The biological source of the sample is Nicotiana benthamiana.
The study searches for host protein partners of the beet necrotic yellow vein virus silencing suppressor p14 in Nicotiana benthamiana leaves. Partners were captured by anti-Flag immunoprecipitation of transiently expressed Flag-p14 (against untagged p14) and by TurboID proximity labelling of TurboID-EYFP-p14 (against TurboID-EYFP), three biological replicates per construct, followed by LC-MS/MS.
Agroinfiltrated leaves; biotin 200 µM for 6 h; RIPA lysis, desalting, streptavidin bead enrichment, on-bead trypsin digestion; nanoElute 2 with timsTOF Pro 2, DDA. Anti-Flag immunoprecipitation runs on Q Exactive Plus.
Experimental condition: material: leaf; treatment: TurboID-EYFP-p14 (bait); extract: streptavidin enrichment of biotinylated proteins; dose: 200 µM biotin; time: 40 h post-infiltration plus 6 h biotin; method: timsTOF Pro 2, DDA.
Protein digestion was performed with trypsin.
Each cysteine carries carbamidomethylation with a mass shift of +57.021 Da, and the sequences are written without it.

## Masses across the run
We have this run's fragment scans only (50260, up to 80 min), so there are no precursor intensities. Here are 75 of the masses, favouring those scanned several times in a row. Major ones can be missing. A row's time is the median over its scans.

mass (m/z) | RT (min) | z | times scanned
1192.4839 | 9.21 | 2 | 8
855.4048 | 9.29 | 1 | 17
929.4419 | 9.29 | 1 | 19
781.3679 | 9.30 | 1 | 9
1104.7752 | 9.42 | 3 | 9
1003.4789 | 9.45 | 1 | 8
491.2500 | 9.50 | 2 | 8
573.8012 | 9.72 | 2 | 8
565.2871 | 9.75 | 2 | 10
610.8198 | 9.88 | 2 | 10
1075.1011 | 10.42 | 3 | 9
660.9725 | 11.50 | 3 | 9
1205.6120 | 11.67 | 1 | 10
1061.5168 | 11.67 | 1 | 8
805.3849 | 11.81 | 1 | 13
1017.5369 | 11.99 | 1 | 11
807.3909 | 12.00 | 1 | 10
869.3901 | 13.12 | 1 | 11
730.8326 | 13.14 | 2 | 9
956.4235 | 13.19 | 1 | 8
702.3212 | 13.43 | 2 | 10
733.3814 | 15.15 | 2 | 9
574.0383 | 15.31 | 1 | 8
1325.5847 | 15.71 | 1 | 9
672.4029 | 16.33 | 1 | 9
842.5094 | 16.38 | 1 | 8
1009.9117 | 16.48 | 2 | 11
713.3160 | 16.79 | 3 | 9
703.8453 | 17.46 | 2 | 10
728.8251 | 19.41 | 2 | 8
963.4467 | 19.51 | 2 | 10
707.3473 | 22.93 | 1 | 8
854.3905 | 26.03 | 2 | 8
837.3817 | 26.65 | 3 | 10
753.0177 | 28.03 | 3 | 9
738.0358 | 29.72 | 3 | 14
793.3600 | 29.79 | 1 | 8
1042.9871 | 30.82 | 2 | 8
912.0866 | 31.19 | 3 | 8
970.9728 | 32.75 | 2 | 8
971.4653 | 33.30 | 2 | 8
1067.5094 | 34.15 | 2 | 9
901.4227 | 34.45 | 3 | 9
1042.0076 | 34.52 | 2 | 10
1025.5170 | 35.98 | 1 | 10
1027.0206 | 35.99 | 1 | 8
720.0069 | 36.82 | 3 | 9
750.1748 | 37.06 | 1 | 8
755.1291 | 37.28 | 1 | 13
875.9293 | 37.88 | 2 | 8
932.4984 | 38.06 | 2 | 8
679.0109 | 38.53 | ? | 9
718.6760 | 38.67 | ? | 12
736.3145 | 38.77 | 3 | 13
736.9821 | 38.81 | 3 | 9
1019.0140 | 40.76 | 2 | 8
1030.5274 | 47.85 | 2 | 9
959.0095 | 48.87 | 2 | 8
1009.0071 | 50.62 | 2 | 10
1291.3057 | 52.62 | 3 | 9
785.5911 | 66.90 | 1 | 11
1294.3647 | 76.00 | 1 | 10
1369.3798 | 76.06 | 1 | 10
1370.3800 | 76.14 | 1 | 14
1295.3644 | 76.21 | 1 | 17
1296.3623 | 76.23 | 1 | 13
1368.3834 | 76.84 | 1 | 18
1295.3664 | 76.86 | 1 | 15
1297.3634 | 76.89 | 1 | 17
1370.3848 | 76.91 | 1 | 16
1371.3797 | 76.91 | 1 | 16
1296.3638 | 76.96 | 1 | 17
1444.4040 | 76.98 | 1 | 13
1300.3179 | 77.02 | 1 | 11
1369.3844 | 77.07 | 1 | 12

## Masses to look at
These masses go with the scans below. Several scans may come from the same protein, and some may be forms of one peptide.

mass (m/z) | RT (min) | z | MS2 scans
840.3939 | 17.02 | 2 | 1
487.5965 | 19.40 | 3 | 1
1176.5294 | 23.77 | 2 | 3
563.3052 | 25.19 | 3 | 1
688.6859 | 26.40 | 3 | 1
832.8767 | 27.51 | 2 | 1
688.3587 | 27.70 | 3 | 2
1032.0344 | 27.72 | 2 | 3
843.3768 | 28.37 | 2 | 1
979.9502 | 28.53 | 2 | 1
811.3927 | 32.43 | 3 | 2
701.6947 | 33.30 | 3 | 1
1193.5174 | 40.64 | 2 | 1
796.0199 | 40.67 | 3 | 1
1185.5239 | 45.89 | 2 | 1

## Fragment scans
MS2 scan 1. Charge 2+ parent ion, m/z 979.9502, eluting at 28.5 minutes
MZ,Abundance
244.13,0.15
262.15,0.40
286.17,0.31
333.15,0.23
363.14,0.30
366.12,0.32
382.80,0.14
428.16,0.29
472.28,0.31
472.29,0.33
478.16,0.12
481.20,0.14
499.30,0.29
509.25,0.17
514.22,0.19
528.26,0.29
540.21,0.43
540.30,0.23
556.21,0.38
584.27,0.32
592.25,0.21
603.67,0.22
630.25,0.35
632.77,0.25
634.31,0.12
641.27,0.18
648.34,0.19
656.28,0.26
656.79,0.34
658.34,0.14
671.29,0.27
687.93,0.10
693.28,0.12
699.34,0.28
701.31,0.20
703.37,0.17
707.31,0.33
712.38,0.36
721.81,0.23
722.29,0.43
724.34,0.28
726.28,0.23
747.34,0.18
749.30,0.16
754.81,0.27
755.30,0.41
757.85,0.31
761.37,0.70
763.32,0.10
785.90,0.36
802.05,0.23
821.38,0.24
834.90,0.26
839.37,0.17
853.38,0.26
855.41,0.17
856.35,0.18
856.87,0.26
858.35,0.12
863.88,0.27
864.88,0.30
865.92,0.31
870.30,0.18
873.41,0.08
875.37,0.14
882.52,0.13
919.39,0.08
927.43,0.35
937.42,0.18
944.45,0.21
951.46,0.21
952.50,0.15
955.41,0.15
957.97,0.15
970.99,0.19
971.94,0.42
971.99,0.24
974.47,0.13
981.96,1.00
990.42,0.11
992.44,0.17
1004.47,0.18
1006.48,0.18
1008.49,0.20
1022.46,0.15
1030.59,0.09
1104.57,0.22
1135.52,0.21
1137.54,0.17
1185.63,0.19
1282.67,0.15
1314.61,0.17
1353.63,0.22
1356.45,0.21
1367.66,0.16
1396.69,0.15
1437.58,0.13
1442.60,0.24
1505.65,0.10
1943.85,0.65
Shortlist:
1) M[+15.9949]GGTTQYTVNNQMVNATL | 85%
2) another sequence or form | 15%
From: Ribulose bisphosphate carboxylase/oxygenase activase 2, chloroplastic (RCA, Q40565, Nicotiana tabacum) (or a close relative)
Peak annotations:
286.17	y3-H2O
363.14	b4
592.25	b6
648.34	y6
755.30	b7
856.35	b8
873.41	y8-NH3
937.42	b9-H2O
955.41	b9
1004.47	y9
1367.66	y12
1442.60	b13

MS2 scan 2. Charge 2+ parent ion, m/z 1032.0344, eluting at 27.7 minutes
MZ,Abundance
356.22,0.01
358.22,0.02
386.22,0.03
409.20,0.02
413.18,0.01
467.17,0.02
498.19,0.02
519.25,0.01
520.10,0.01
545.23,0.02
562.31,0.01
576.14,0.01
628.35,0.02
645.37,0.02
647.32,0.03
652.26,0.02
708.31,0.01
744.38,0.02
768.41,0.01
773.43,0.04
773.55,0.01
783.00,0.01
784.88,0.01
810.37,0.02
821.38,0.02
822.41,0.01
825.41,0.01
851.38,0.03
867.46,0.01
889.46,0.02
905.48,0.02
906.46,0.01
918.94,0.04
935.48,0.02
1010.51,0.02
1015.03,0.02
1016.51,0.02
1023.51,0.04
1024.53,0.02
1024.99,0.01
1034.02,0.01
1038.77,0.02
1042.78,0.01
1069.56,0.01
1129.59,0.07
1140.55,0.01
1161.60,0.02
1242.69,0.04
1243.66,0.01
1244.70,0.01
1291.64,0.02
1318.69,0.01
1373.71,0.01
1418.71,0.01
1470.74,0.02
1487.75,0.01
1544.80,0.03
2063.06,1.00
Shortlist:
1) LLEYGNMLVQEQENVKR | 99%
From: Ribulose bisphosphate carboxylase/oxygenase activase 2, chloroplastic (RCA, Q40565, Nicotiana tabacum) (or a close relative)
Peak annotations:
356.22	b3
645.37	y5
744.38	y12 2+
773.43	y6
821.38	b7
918.94	y15 2+
1016.51	b9-NH3
1023.51	precursor-NH3 2+
1129.59	y9
1161.60	b10
1242.69	y10
1373.71	y11
1418.71	b12
1470.74	y12-NH3
1487.75	y12
1544.80	y13
2063.06	precursor

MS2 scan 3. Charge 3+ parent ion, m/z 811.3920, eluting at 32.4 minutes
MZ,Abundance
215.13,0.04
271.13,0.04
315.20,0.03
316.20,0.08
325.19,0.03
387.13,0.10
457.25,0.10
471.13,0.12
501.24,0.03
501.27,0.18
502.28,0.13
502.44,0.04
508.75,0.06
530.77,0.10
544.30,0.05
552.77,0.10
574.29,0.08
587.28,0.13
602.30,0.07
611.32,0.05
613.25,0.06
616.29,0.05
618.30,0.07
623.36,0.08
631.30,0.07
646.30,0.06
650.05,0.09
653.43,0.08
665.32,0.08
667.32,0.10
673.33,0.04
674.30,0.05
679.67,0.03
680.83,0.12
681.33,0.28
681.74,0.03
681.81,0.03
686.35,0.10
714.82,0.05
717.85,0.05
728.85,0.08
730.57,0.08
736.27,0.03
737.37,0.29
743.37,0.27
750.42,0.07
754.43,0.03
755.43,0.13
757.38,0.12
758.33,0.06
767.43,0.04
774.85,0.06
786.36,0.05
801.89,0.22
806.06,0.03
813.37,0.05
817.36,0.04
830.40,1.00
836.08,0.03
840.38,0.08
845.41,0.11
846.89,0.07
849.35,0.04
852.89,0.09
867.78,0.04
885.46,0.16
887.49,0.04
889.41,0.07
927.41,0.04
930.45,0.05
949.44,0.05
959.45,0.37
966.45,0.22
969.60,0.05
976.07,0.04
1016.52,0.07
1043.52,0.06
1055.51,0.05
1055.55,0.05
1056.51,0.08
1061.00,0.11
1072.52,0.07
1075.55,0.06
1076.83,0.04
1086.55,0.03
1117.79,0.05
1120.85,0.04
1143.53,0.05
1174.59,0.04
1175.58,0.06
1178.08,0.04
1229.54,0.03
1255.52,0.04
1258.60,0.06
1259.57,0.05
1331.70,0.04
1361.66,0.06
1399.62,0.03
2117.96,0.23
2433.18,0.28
Shortlist:
1) KMGINPIMMSAGELESGNAGEPAK | 99%
From: Ribulose bisphosphate carboxylase/oxygenase activase 2, chloroplastic (RCA, Q40565, Nicotiana tabacum) (or a close relative)
Peak annotations:
325.19	int INP
501.27	y5
508.75	b9 2+
544.30	b5
631.30	int PIMMSA
665.32	y14 2+
680.83	b13 2+
686.35	y7
728.85	b14-NH3 2+
737.37	b14 2+
743.37	y8
754.43	b7
801.89	b15 2+
813.37	y9-NH3
830.40	y9
845.41	b16 2+
885.46	b8
959.45	y10
966.45	b19 2+
1016.52	b9
1055.51	y11-NH3
1072.52	y11
1143.53	b23 2+
1174.59	b11
1258.60	y13
1399.62	y15-NH3
2117.96	b21

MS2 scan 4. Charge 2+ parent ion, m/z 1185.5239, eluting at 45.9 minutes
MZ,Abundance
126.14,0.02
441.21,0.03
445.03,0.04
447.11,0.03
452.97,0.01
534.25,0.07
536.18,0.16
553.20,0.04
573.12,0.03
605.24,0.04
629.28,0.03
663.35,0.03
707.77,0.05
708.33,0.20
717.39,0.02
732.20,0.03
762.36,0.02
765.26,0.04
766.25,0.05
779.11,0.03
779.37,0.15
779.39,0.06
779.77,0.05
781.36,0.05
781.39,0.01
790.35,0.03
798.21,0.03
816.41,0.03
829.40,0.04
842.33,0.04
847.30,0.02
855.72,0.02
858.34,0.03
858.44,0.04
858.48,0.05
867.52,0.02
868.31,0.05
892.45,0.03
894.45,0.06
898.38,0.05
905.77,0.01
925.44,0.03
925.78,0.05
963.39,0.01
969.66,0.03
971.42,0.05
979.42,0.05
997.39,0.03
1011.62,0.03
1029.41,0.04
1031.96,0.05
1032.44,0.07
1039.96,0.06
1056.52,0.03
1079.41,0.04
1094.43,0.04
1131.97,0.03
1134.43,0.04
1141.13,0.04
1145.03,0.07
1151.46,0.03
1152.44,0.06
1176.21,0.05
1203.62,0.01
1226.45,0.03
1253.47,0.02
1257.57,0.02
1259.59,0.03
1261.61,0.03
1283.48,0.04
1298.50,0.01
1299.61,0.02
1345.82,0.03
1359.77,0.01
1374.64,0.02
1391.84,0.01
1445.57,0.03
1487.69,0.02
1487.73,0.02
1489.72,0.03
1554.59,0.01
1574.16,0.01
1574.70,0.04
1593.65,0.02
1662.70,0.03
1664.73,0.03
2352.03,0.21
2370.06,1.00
Shortlist:
1) QYNM[+15.9949]DNTLDGFYIAPAFMDK | 90%
From: a variant or close relative of Ribulose bisphosphate carboxylase/oxygenase activase 2, chloroplastic (RCA, Q40565, Nicotiana tabacum)
Peak annotations:
536.18	b4-NH3
553.20	b4
708.33	y6
762.36	y7-NH3
765.26	b6-NH3
779.37	y7
892.45	y8
1039.96	y18 2+
1094.43	b9-NH3
1259.59	y11
1298.50	b11-NH3
1374.64	y12
1487.73	y13
1662.70	b14

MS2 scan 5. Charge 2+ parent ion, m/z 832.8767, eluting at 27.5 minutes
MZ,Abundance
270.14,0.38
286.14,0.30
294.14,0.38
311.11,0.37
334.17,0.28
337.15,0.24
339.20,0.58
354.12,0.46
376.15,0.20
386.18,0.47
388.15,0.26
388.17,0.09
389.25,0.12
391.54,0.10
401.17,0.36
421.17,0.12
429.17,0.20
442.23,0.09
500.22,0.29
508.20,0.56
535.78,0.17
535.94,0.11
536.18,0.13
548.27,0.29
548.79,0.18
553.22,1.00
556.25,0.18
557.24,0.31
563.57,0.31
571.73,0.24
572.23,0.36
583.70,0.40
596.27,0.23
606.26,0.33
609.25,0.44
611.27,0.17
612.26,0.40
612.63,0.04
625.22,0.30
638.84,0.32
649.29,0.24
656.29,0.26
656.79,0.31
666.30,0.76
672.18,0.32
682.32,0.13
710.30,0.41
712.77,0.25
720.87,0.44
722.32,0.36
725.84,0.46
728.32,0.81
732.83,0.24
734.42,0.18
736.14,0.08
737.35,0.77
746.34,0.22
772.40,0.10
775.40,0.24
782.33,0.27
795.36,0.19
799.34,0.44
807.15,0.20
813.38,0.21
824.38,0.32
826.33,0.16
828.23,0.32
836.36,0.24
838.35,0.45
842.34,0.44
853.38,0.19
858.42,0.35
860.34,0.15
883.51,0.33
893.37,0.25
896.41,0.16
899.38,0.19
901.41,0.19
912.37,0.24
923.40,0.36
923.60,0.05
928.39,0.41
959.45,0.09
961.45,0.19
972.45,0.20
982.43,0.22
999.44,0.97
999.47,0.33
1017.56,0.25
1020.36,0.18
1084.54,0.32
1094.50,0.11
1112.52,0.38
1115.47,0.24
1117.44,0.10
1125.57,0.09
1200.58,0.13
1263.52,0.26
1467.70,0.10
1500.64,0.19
Shortlist:
1) EAALGDANADAIN[+0.9840]TGNF | 40%
2) EAALGDANADAINTGN[+0.9840]F | 35%
3) another sequence or form | 25%
Too few site-determining ions to place the modification firmly.
From: Ribulose bisphosphate carboxylase/oxygenase activase 2, chloroplastic (RCA, Q40565, Nicotiana tabacum), if the peptide is right
Peak annotations (first sequence):
337.15	y3
421.17	y4-NH3
442.23	b5
553.22	y5
649.29	y6-NH3
666.30	y6
737.35	y7
795.36	b9-H2O
813.38	b9
923.40	y9
928.39	b10
999.44	b11
1094.50	b12-H2O
1112.52	b12
1263.52	y13-NH3

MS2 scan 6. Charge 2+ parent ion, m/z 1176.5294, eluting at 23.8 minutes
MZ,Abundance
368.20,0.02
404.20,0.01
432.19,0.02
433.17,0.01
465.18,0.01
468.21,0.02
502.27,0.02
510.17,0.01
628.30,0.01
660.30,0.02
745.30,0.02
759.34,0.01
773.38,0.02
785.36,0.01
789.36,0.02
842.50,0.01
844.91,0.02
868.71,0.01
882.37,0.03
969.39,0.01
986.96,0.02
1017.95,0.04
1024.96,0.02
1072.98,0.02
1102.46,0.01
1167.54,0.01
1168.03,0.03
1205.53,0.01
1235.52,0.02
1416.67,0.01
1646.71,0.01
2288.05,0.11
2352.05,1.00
Shortlist:
1) M[+15.9949]GINPIMM[+31.9898]SAGELESGNAGEPAK | 25%
2) M[+15.9949]GINPIM[+31.9898]MSAGELESGNAGEPAK | 5%
3) another sequence or form | 70%
Too few site-determining ions to place the modification firmly.
From: Ribulose bisphosphate carboxylase/oxygenase activase 2, chloroplastic (RCA, Q40565, Nicotiana tabacum) (or a close relative), if the peptide is right
Peak annotations (first sequence):
404.20	a4
432.19	b4
773.38	b7
1017.95	y20 2+
1167.54	precursor-H2O 2+
1168.03	precursor-NH3 2+
1416.67	y15
2352.05	precursor

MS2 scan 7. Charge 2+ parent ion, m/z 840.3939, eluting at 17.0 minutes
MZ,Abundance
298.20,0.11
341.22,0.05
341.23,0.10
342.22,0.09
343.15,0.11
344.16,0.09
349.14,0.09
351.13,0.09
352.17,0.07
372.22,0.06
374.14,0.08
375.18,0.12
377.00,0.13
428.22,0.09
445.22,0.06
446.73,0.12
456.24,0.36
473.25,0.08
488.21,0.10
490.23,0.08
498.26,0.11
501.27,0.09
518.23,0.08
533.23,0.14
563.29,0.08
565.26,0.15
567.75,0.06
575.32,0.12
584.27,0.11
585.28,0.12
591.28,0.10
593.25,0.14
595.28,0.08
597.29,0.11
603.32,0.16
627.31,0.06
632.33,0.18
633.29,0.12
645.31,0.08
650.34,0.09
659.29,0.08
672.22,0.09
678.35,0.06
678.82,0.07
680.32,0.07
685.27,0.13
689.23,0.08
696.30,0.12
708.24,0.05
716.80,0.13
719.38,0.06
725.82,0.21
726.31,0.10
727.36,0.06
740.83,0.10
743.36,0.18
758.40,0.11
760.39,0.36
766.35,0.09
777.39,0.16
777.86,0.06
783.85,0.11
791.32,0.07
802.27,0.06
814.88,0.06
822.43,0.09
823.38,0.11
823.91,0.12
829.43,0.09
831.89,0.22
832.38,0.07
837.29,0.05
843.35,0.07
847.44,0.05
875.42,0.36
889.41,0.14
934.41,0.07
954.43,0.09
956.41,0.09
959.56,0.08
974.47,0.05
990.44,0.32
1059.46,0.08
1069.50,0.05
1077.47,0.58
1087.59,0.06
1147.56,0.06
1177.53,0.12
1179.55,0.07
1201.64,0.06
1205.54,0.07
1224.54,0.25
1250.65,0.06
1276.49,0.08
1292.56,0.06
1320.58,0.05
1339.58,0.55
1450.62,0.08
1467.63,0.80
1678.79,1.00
Shortlist:
1) GLVADFSDDQQDITR | 99%
From: a variant or close relative of Ribulose bisphosphate carboxylase/oxygenase activase 2, chloroplastic (RCA, Q40565, Nicotiana tabacum)
Peak annotations:
341.22	b4
372.22	y3-NH3
456.24	b5
632.33	y5
743.36	y6-NH3
760.39	y6
831.89	precursor-NH3 2+
875.42	y7
990.44	y8
1059.46	y9-H2O
1077.47	y9
1224.54	y10
1339.58	y11

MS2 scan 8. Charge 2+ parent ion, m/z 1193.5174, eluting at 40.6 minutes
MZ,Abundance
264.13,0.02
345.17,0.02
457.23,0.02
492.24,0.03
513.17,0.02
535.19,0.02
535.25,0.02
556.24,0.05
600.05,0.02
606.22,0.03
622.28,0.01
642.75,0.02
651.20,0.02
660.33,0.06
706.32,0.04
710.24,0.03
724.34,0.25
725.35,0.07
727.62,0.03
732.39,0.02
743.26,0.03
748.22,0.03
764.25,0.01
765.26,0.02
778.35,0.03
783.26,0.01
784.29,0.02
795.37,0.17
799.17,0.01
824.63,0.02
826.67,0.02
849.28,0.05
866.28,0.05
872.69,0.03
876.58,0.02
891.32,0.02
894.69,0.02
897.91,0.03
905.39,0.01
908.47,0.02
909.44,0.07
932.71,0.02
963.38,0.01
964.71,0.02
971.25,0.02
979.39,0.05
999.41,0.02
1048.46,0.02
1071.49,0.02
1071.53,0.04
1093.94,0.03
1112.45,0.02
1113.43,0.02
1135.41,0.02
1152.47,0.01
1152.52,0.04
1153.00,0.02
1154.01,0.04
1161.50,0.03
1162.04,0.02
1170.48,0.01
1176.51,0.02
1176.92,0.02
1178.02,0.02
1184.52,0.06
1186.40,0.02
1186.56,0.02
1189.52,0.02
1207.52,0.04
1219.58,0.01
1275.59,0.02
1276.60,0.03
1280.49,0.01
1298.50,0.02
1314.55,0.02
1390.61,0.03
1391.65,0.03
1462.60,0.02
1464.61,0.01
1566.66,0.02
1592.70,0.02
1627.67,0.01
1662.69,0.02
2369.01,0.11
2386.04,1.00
Shortlist:
1) QYNM[+15.9949]DNTLDGFYIAPSFMDK | 90%
From: Ribulose bisphosphate carboxylase/oxygenase activase 2, chloroplastic (RCA, Q40565, Nicotiana tabacum)
Peak annotations:
264.13	a2
535.19	b4-H2O
651.20	b5-NH3
706.32	y6-H2O
724.34	y6
765.26	b6-NH3
778.35	y7-NH3
795.37	y7
908.47	y8
979.39	b8-NH3
1071.53	y9
1184.52	precursor-H2O 2+
1275.59	y11
1276.60	y11 iso1
1298.50	b11-NH3
1390.61	y12
1662.69	b14
2386.04	precursor

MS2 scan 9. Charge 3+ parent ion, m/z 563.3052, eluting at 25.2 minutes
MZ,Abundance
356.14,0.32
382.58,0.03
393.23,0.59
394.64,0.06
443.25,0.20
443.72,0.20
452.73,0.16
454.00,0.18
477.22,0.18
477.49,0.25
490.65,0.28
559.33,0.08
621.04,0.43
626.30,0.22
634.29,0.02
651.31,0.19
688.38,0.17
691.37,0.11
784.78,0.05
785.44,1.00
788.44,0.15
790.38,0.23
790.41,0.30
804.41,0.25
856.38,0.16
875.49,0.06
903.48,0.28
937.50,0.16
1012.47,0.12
Shortlist:
1) GIFRTDNVPEEAVIK | 60%
2) another sequence or form | 40%
From: Ribulose bisphosphate carboxylase/oxygenase activase 2, chloroplastic (RCA, Q40565, Nicotiana tabacum), if the peptide is right
Peak annotations:
393.23	y7 2+
443.72	b8-NH3 2+
688.38	y6
785.44	y7
804.41	b7
903.48	b8

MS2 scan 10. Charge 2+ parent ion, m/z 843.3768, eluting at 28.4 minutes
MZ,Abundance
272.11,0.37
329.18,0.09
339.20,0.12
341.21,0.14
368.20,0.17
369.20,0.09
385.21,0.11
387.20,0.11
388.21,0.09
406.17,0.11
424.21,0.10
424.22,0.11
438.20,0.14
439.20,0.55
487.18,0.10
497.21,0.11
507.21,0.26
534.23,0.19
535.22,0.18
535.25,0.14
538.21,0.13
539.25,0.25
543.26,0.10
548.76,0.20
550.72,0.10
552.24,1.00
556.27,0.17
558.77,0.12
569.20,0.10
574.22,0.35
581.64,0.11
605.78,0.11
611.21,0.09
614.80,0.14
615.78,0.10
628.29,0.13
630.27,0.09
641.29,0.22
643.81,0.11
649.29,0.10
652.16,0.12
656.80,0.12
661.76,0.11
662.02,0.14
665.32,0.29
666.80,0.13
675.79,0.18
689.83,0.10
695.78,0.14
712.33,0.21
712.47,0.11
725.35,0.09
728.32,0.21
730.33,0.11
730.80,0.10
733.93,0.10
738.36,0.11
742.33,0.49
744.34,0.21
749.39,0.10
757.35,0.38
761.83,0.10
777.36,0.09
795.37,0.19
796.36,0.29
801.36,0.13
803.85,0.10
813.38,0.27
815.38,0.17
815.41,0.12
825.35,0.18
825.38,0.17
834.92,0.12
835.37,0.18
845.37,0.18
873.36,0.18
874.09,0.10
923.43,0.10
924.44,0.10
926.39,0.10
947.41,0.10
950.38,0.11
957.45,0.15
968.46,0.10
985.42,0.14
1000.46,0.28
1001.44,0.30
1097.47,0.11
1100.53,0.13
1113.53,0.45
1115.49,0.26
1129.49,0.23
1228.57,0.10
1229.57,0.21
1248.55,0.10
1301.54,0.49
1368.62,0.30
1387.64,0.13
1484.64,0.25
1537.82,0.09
Shortlist:
1) EAALGDANADAINTGNF with a sodium ion in place of a proton (+21.982 Da) (unlocalised) | 90%
From: Ribulose bisphosphate carboxylase/oxygenase activase 2, chloroplastic (RCA, Q40565, Nicotiana tabacum)
Peak annotations:
385.21	b4
424.22	b5-H2O
438.20	y4
534.23	y5-H2O
535.22	y5-NH3
539.25	b6-H2O
552.24	y5
628.29	b7
665.32	y6
742.33	b8
795.37	b9-H2O
813.38	b9
873.36	y8
926.39	y9-H2O
950.38	b10
1129.49	y11
1248.55	b13
1301.54	y13

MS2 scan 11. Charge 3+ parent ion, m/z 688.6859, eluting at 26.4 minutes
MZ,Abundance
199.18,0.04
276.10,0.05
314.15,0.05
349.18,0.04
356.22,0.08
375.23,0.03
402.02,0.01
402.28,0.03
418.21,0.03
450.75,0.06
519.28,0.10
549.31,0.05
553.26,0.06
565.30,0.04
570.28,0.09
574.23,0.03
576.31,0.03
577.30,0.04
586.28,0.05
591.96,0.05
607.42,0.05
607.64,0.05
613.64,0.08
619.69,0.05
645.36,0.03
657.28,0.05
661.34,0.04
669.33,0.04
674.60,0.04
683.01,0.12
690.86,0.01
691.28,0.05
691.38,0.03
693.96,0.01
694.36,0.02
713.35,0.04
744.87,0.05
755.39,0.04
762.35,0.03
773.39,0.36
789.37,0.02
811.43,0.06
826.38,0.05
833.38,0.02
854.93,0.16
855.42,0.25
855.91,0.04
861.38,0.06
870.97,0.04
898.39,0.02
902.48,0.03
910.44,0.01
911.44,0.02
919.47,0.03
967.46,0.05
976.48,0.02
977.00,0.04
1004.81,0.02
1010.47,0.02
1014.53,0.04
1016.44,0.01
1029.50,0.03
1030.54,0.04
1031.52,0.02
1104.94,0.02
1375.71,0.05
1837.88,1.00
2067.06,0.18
Compared with scan 2, this peptide measures about 0.98 Da heavier. Shared peaks include that scan's b3 and y5. Moved by the same mass, divided by the ion's charge: that scan's y12 2+ to 744.87.
Shortlist:
1) LLEYGN[+0.9840]MLVQEQENVKR | 90%
From: Ribulose bisphosphate carboxylase/oxygenase activase 2, chloroplastic (RCA, Q40565, Nicotiana tabacum) (or a close relative)
Peak annotations:
356.22	b3
402.28	y3
519.28	b4
565.30	y9 2+
570.28	y14 3+
576.31	b5
645.36	y5
683.01	precursor-NH3 3+
744.87	y12 2+
773.39	y13 2+
854.93	y14 2+
902.48	y7
910.44	y15-H2O 2+
967.46	y16-NH3 2+
1030.54	y8
1837.88	y15

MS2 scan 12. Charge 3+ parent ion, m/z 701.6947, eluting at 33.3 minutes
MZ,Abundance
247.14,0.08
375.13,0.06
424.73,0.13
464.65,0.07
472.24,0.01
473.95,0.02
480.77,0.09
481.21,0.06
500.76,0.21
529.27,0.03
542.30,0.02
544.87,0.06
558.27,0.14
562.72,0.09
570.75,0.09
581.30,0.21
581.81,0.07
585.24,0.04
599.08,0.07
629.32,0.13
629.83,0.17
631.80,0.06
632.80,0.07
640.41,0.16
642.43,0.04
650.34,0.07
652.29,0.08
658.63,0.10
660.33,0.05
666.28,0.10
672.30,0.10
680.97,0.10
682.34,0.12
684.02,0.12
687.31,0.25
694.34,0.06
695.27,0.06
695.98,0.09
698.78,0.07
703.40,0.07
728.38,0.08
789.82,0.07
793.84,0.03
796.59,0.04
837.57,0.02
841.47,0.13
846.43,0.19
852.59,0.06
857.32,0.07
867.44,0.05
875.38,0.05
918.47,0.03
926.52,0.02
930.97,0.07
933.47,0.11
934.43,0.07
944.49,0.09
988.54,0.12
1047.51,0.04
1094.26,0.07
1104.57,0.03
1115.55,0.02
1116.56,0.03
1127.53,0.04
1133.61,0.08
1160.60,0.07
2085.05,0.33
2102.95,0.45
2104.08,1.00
Shortlist:
1) IGDKLLNSFDGPPTFEQPK | 90%
From: Ribulose bisphosphate carboxylase/oxygenase activase 2, chloroplastic (RCA, Q40565, Nicotiana tabacum) (or a close relative)
Peak annotations:
500.76	y9 2+
558.27	y10 2+
629.32	b12 2+
629.83	b12 2+ iso1
631.80	y11 2+
640.41	b6
728.38	b14 2+
841.47	b8
846.43	y7
988.54	b9
1160.60	b11

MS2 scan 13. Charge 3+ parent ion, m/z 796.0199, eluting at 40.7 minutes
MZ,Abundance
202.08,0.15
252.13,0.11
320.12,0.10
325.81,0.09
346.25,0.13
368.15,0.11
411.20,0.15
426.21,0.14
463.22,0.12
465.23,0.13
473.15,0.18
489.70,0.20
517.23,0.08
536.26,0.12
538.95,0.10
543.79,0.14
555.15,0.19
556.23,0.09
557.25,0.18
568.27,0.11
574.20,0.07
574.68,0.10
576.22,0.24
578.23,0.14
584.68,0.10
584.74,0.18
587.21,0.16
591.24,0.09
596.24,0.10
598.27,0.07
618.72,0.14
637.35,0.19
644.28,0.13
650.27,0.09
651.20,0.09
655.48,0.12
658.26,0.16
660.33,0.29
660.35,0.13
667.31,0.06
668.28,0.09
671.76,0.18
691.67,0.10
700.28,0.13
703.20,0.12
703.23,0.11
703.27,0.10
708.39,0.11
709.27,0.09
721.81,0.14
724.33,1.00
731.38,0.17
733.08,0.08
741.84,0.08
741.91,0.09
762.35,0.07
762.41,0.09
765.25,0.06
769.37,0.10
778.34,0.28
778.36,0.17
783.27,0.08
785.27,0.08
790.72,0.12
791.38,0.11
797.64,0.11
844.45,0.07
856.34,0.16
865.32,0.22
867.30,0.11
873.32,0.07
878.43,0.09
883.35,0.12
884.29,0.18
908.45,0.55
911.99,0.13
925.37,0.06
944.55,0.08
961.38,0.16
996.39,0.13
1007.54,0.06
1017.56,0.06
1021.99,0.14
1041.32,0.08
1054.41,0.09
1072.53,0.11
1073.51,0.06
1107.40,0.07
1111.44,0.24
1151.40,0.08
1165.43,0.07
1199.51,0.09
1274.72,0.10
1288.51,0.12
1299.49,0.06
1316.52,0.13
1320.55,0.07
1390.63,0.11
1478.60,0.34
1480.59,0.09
Shortlist:
1) QYNM[+15.9949]DNTLDGFYIAPAFM[+15.9949]DK | 35%
2) QYNM[+15.9949]DNTLDGFYIAPSFMDK | 5%
3) another sequence or form | 60%
From: a variant or close relative of Ribulose bisphosphate carboxylase/oxygenase activase 2, chloroplastic (RCA, Q40565, Nicotiana tabacum), if the peptide is right
Peak annotations (first sequence):
320.12	int DGF
536.26	y9 2+
578.23	int PAFM[+15.9949]D
651.20	b5-NH3
660.33	y6-CH4SO
724.33	y6
731.38	y7-CH4SO
765.25	b6-NH3
778.34	y7-NH3
865.32	b7-H2O
908.45	y8
996.39	b8
1111.44	b9
1390.63	y12
1478.60	b12

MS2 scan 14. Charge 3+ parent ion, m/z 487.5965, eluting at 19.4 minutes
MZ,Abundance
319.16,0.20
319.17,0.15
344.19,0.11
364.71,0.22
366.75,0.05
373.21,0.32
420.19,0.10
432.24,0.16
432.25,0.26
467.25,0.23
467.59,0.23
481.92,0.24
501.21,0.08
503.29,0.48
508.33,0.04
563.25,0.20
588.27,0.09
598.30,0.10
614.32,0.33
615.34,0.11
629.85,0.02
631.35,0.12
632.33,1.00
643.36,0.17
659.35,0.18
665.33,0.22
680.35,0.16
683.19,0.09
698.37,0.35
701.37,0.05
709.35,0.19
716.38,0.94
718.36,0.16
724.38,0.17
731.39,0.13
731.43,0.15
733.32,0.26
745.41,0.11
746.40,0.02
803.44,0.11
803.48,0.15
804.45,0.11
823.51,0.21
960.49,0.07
Shortlist:
1) KWVSGTGIEAIGDK | 99%
From: Ribulose bisphosphate carboxylase/oxygenase activase 2, chloroplastic (RCA, Q40565, Nicotiana tabacum)
Peak annotations:
319.16	y3
373.21	y7 2+
432.24	y4
481.92	precursor-NH3 3+
503.29	y5
614.32	y6-H2O
631.35	a6
632.33	y6
659.35	b6
698.37	b7-H2O
716.38	b7
745.41	y7
960.49	y10

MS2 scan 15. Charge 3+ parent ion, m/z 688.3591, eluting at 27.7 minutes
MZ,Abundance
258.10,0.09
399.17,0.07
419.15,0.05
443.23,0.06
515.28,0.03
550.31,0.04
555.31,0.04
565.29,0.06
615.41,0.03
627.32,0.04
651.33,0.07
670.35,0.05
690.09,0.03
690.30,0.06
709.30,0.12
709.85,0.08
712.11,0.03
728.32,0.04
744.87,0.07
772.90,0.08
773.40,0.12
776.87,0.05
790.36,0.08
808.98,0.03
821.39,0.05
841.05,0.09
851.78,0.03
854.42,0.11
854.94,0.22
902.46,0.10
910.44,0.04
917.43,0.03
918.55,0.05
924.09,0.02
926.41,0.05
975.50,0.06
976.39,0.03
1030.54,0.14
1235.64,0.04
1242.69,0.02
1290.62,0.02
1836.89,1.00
Relative to scan 11, the neutral mass is about 0.98 Da lighter. Recurring here: that scan's y7, y8 and y9 2+. Shifted by that mass, divided by the ion's charge: that scan's y13 2+ to 772.90, y15 to 1836.89.
Shortlist:
1) LLEYGNMLVQEQENVKR | 99%
From: Ribulose bisphosphate carboxylase/oxygenase activase 2, chloroplastic (RCA, Q40565, Nicotiana tabacum) (or a close relative)
Peak annotations:
443.23	y7-NH3 2+
565.29	y9 2+
772.90	y13 2+
773.40	y13 2+ iso1
821.39	b7
854.42	y14 2+
902.46	y7
910.44	y15-NH3 2+
917.43	b8-NH3
975.50	y16 2+
1030.54	y8
1242.69	y10
1290.62	b11
1836.89	y15

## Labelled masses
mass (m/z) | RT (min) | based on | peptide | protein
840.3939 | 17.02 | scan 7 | GLVADFSDDQQDITR | a variant or close relative of RCA
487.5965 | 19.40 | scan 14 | KWVSGTGIEAIGDK | RCA
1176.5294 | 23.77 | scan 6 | M[+15.9949]GINPIMM[+31.9898]SAGELESGNAGEPAK (only a guess) | RCA (or a close relative), if the peptide is right
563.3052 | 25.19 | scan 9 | GIFRTDNVPEEAVIK (uncertain) | RCA, if the peptide is right
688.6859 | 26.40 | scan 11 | LLEYGN[+0.9840]MLVQEQENVKR | RCA (or a close relative)
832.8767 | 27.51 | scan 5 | EAALGDANADAIN[+0.9840]TGNF (only a guess) | RCA, if the peptide is right
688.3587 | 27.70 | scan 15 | LLEYGNMLVQEQENVKR | RCA (or a close relative)
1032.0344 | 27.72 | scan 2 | LLEYGNMLVQEQENVKR | RCA (or a close relative)
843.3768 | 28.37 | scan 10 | EAALGDANADAINTGNF + a sodium ion in place of a proton (+21.982 Da) (site open) | RCA
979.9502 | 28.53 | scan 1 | M[+15.9949]GGTTQYTVNNQMVNATL | RCA (or a close relative)
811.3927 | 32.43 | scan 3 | KMGINPIMMSAGELESGNAGEPAK | RCA (or a close relative)
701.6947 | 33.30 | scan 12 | IGDKLLNSFDGPPTFEQPK | RCA (or a close relative)
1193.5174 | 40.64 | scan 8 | QYNM[+15.9949]DNTLDGFYIAPSFMDK | RCA
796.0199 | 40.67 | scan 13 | QYNM[+15.9949]DNTLDGFYIAPAFM[+15.9949]DK (only a guess) | a variant or close relative of RCA, if the peptide is right
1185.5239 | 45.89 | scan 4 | QYNM[+15.9949]DNTLDGFYIAPAFMDK | a variant or close relative of RCA

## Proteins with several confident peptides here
- Scans 1, 2, 3, 4, 7, 8, 10, 11, 12, 14 and 15: 9 peptides of Ribulose bisphosphate carboxylase/oxygenase activase 2, chloroplastic (RCA, Q40565, Nicotiana tabacum) or of its close relatives. Scans 5, 6, 9 and 13 may belong here too.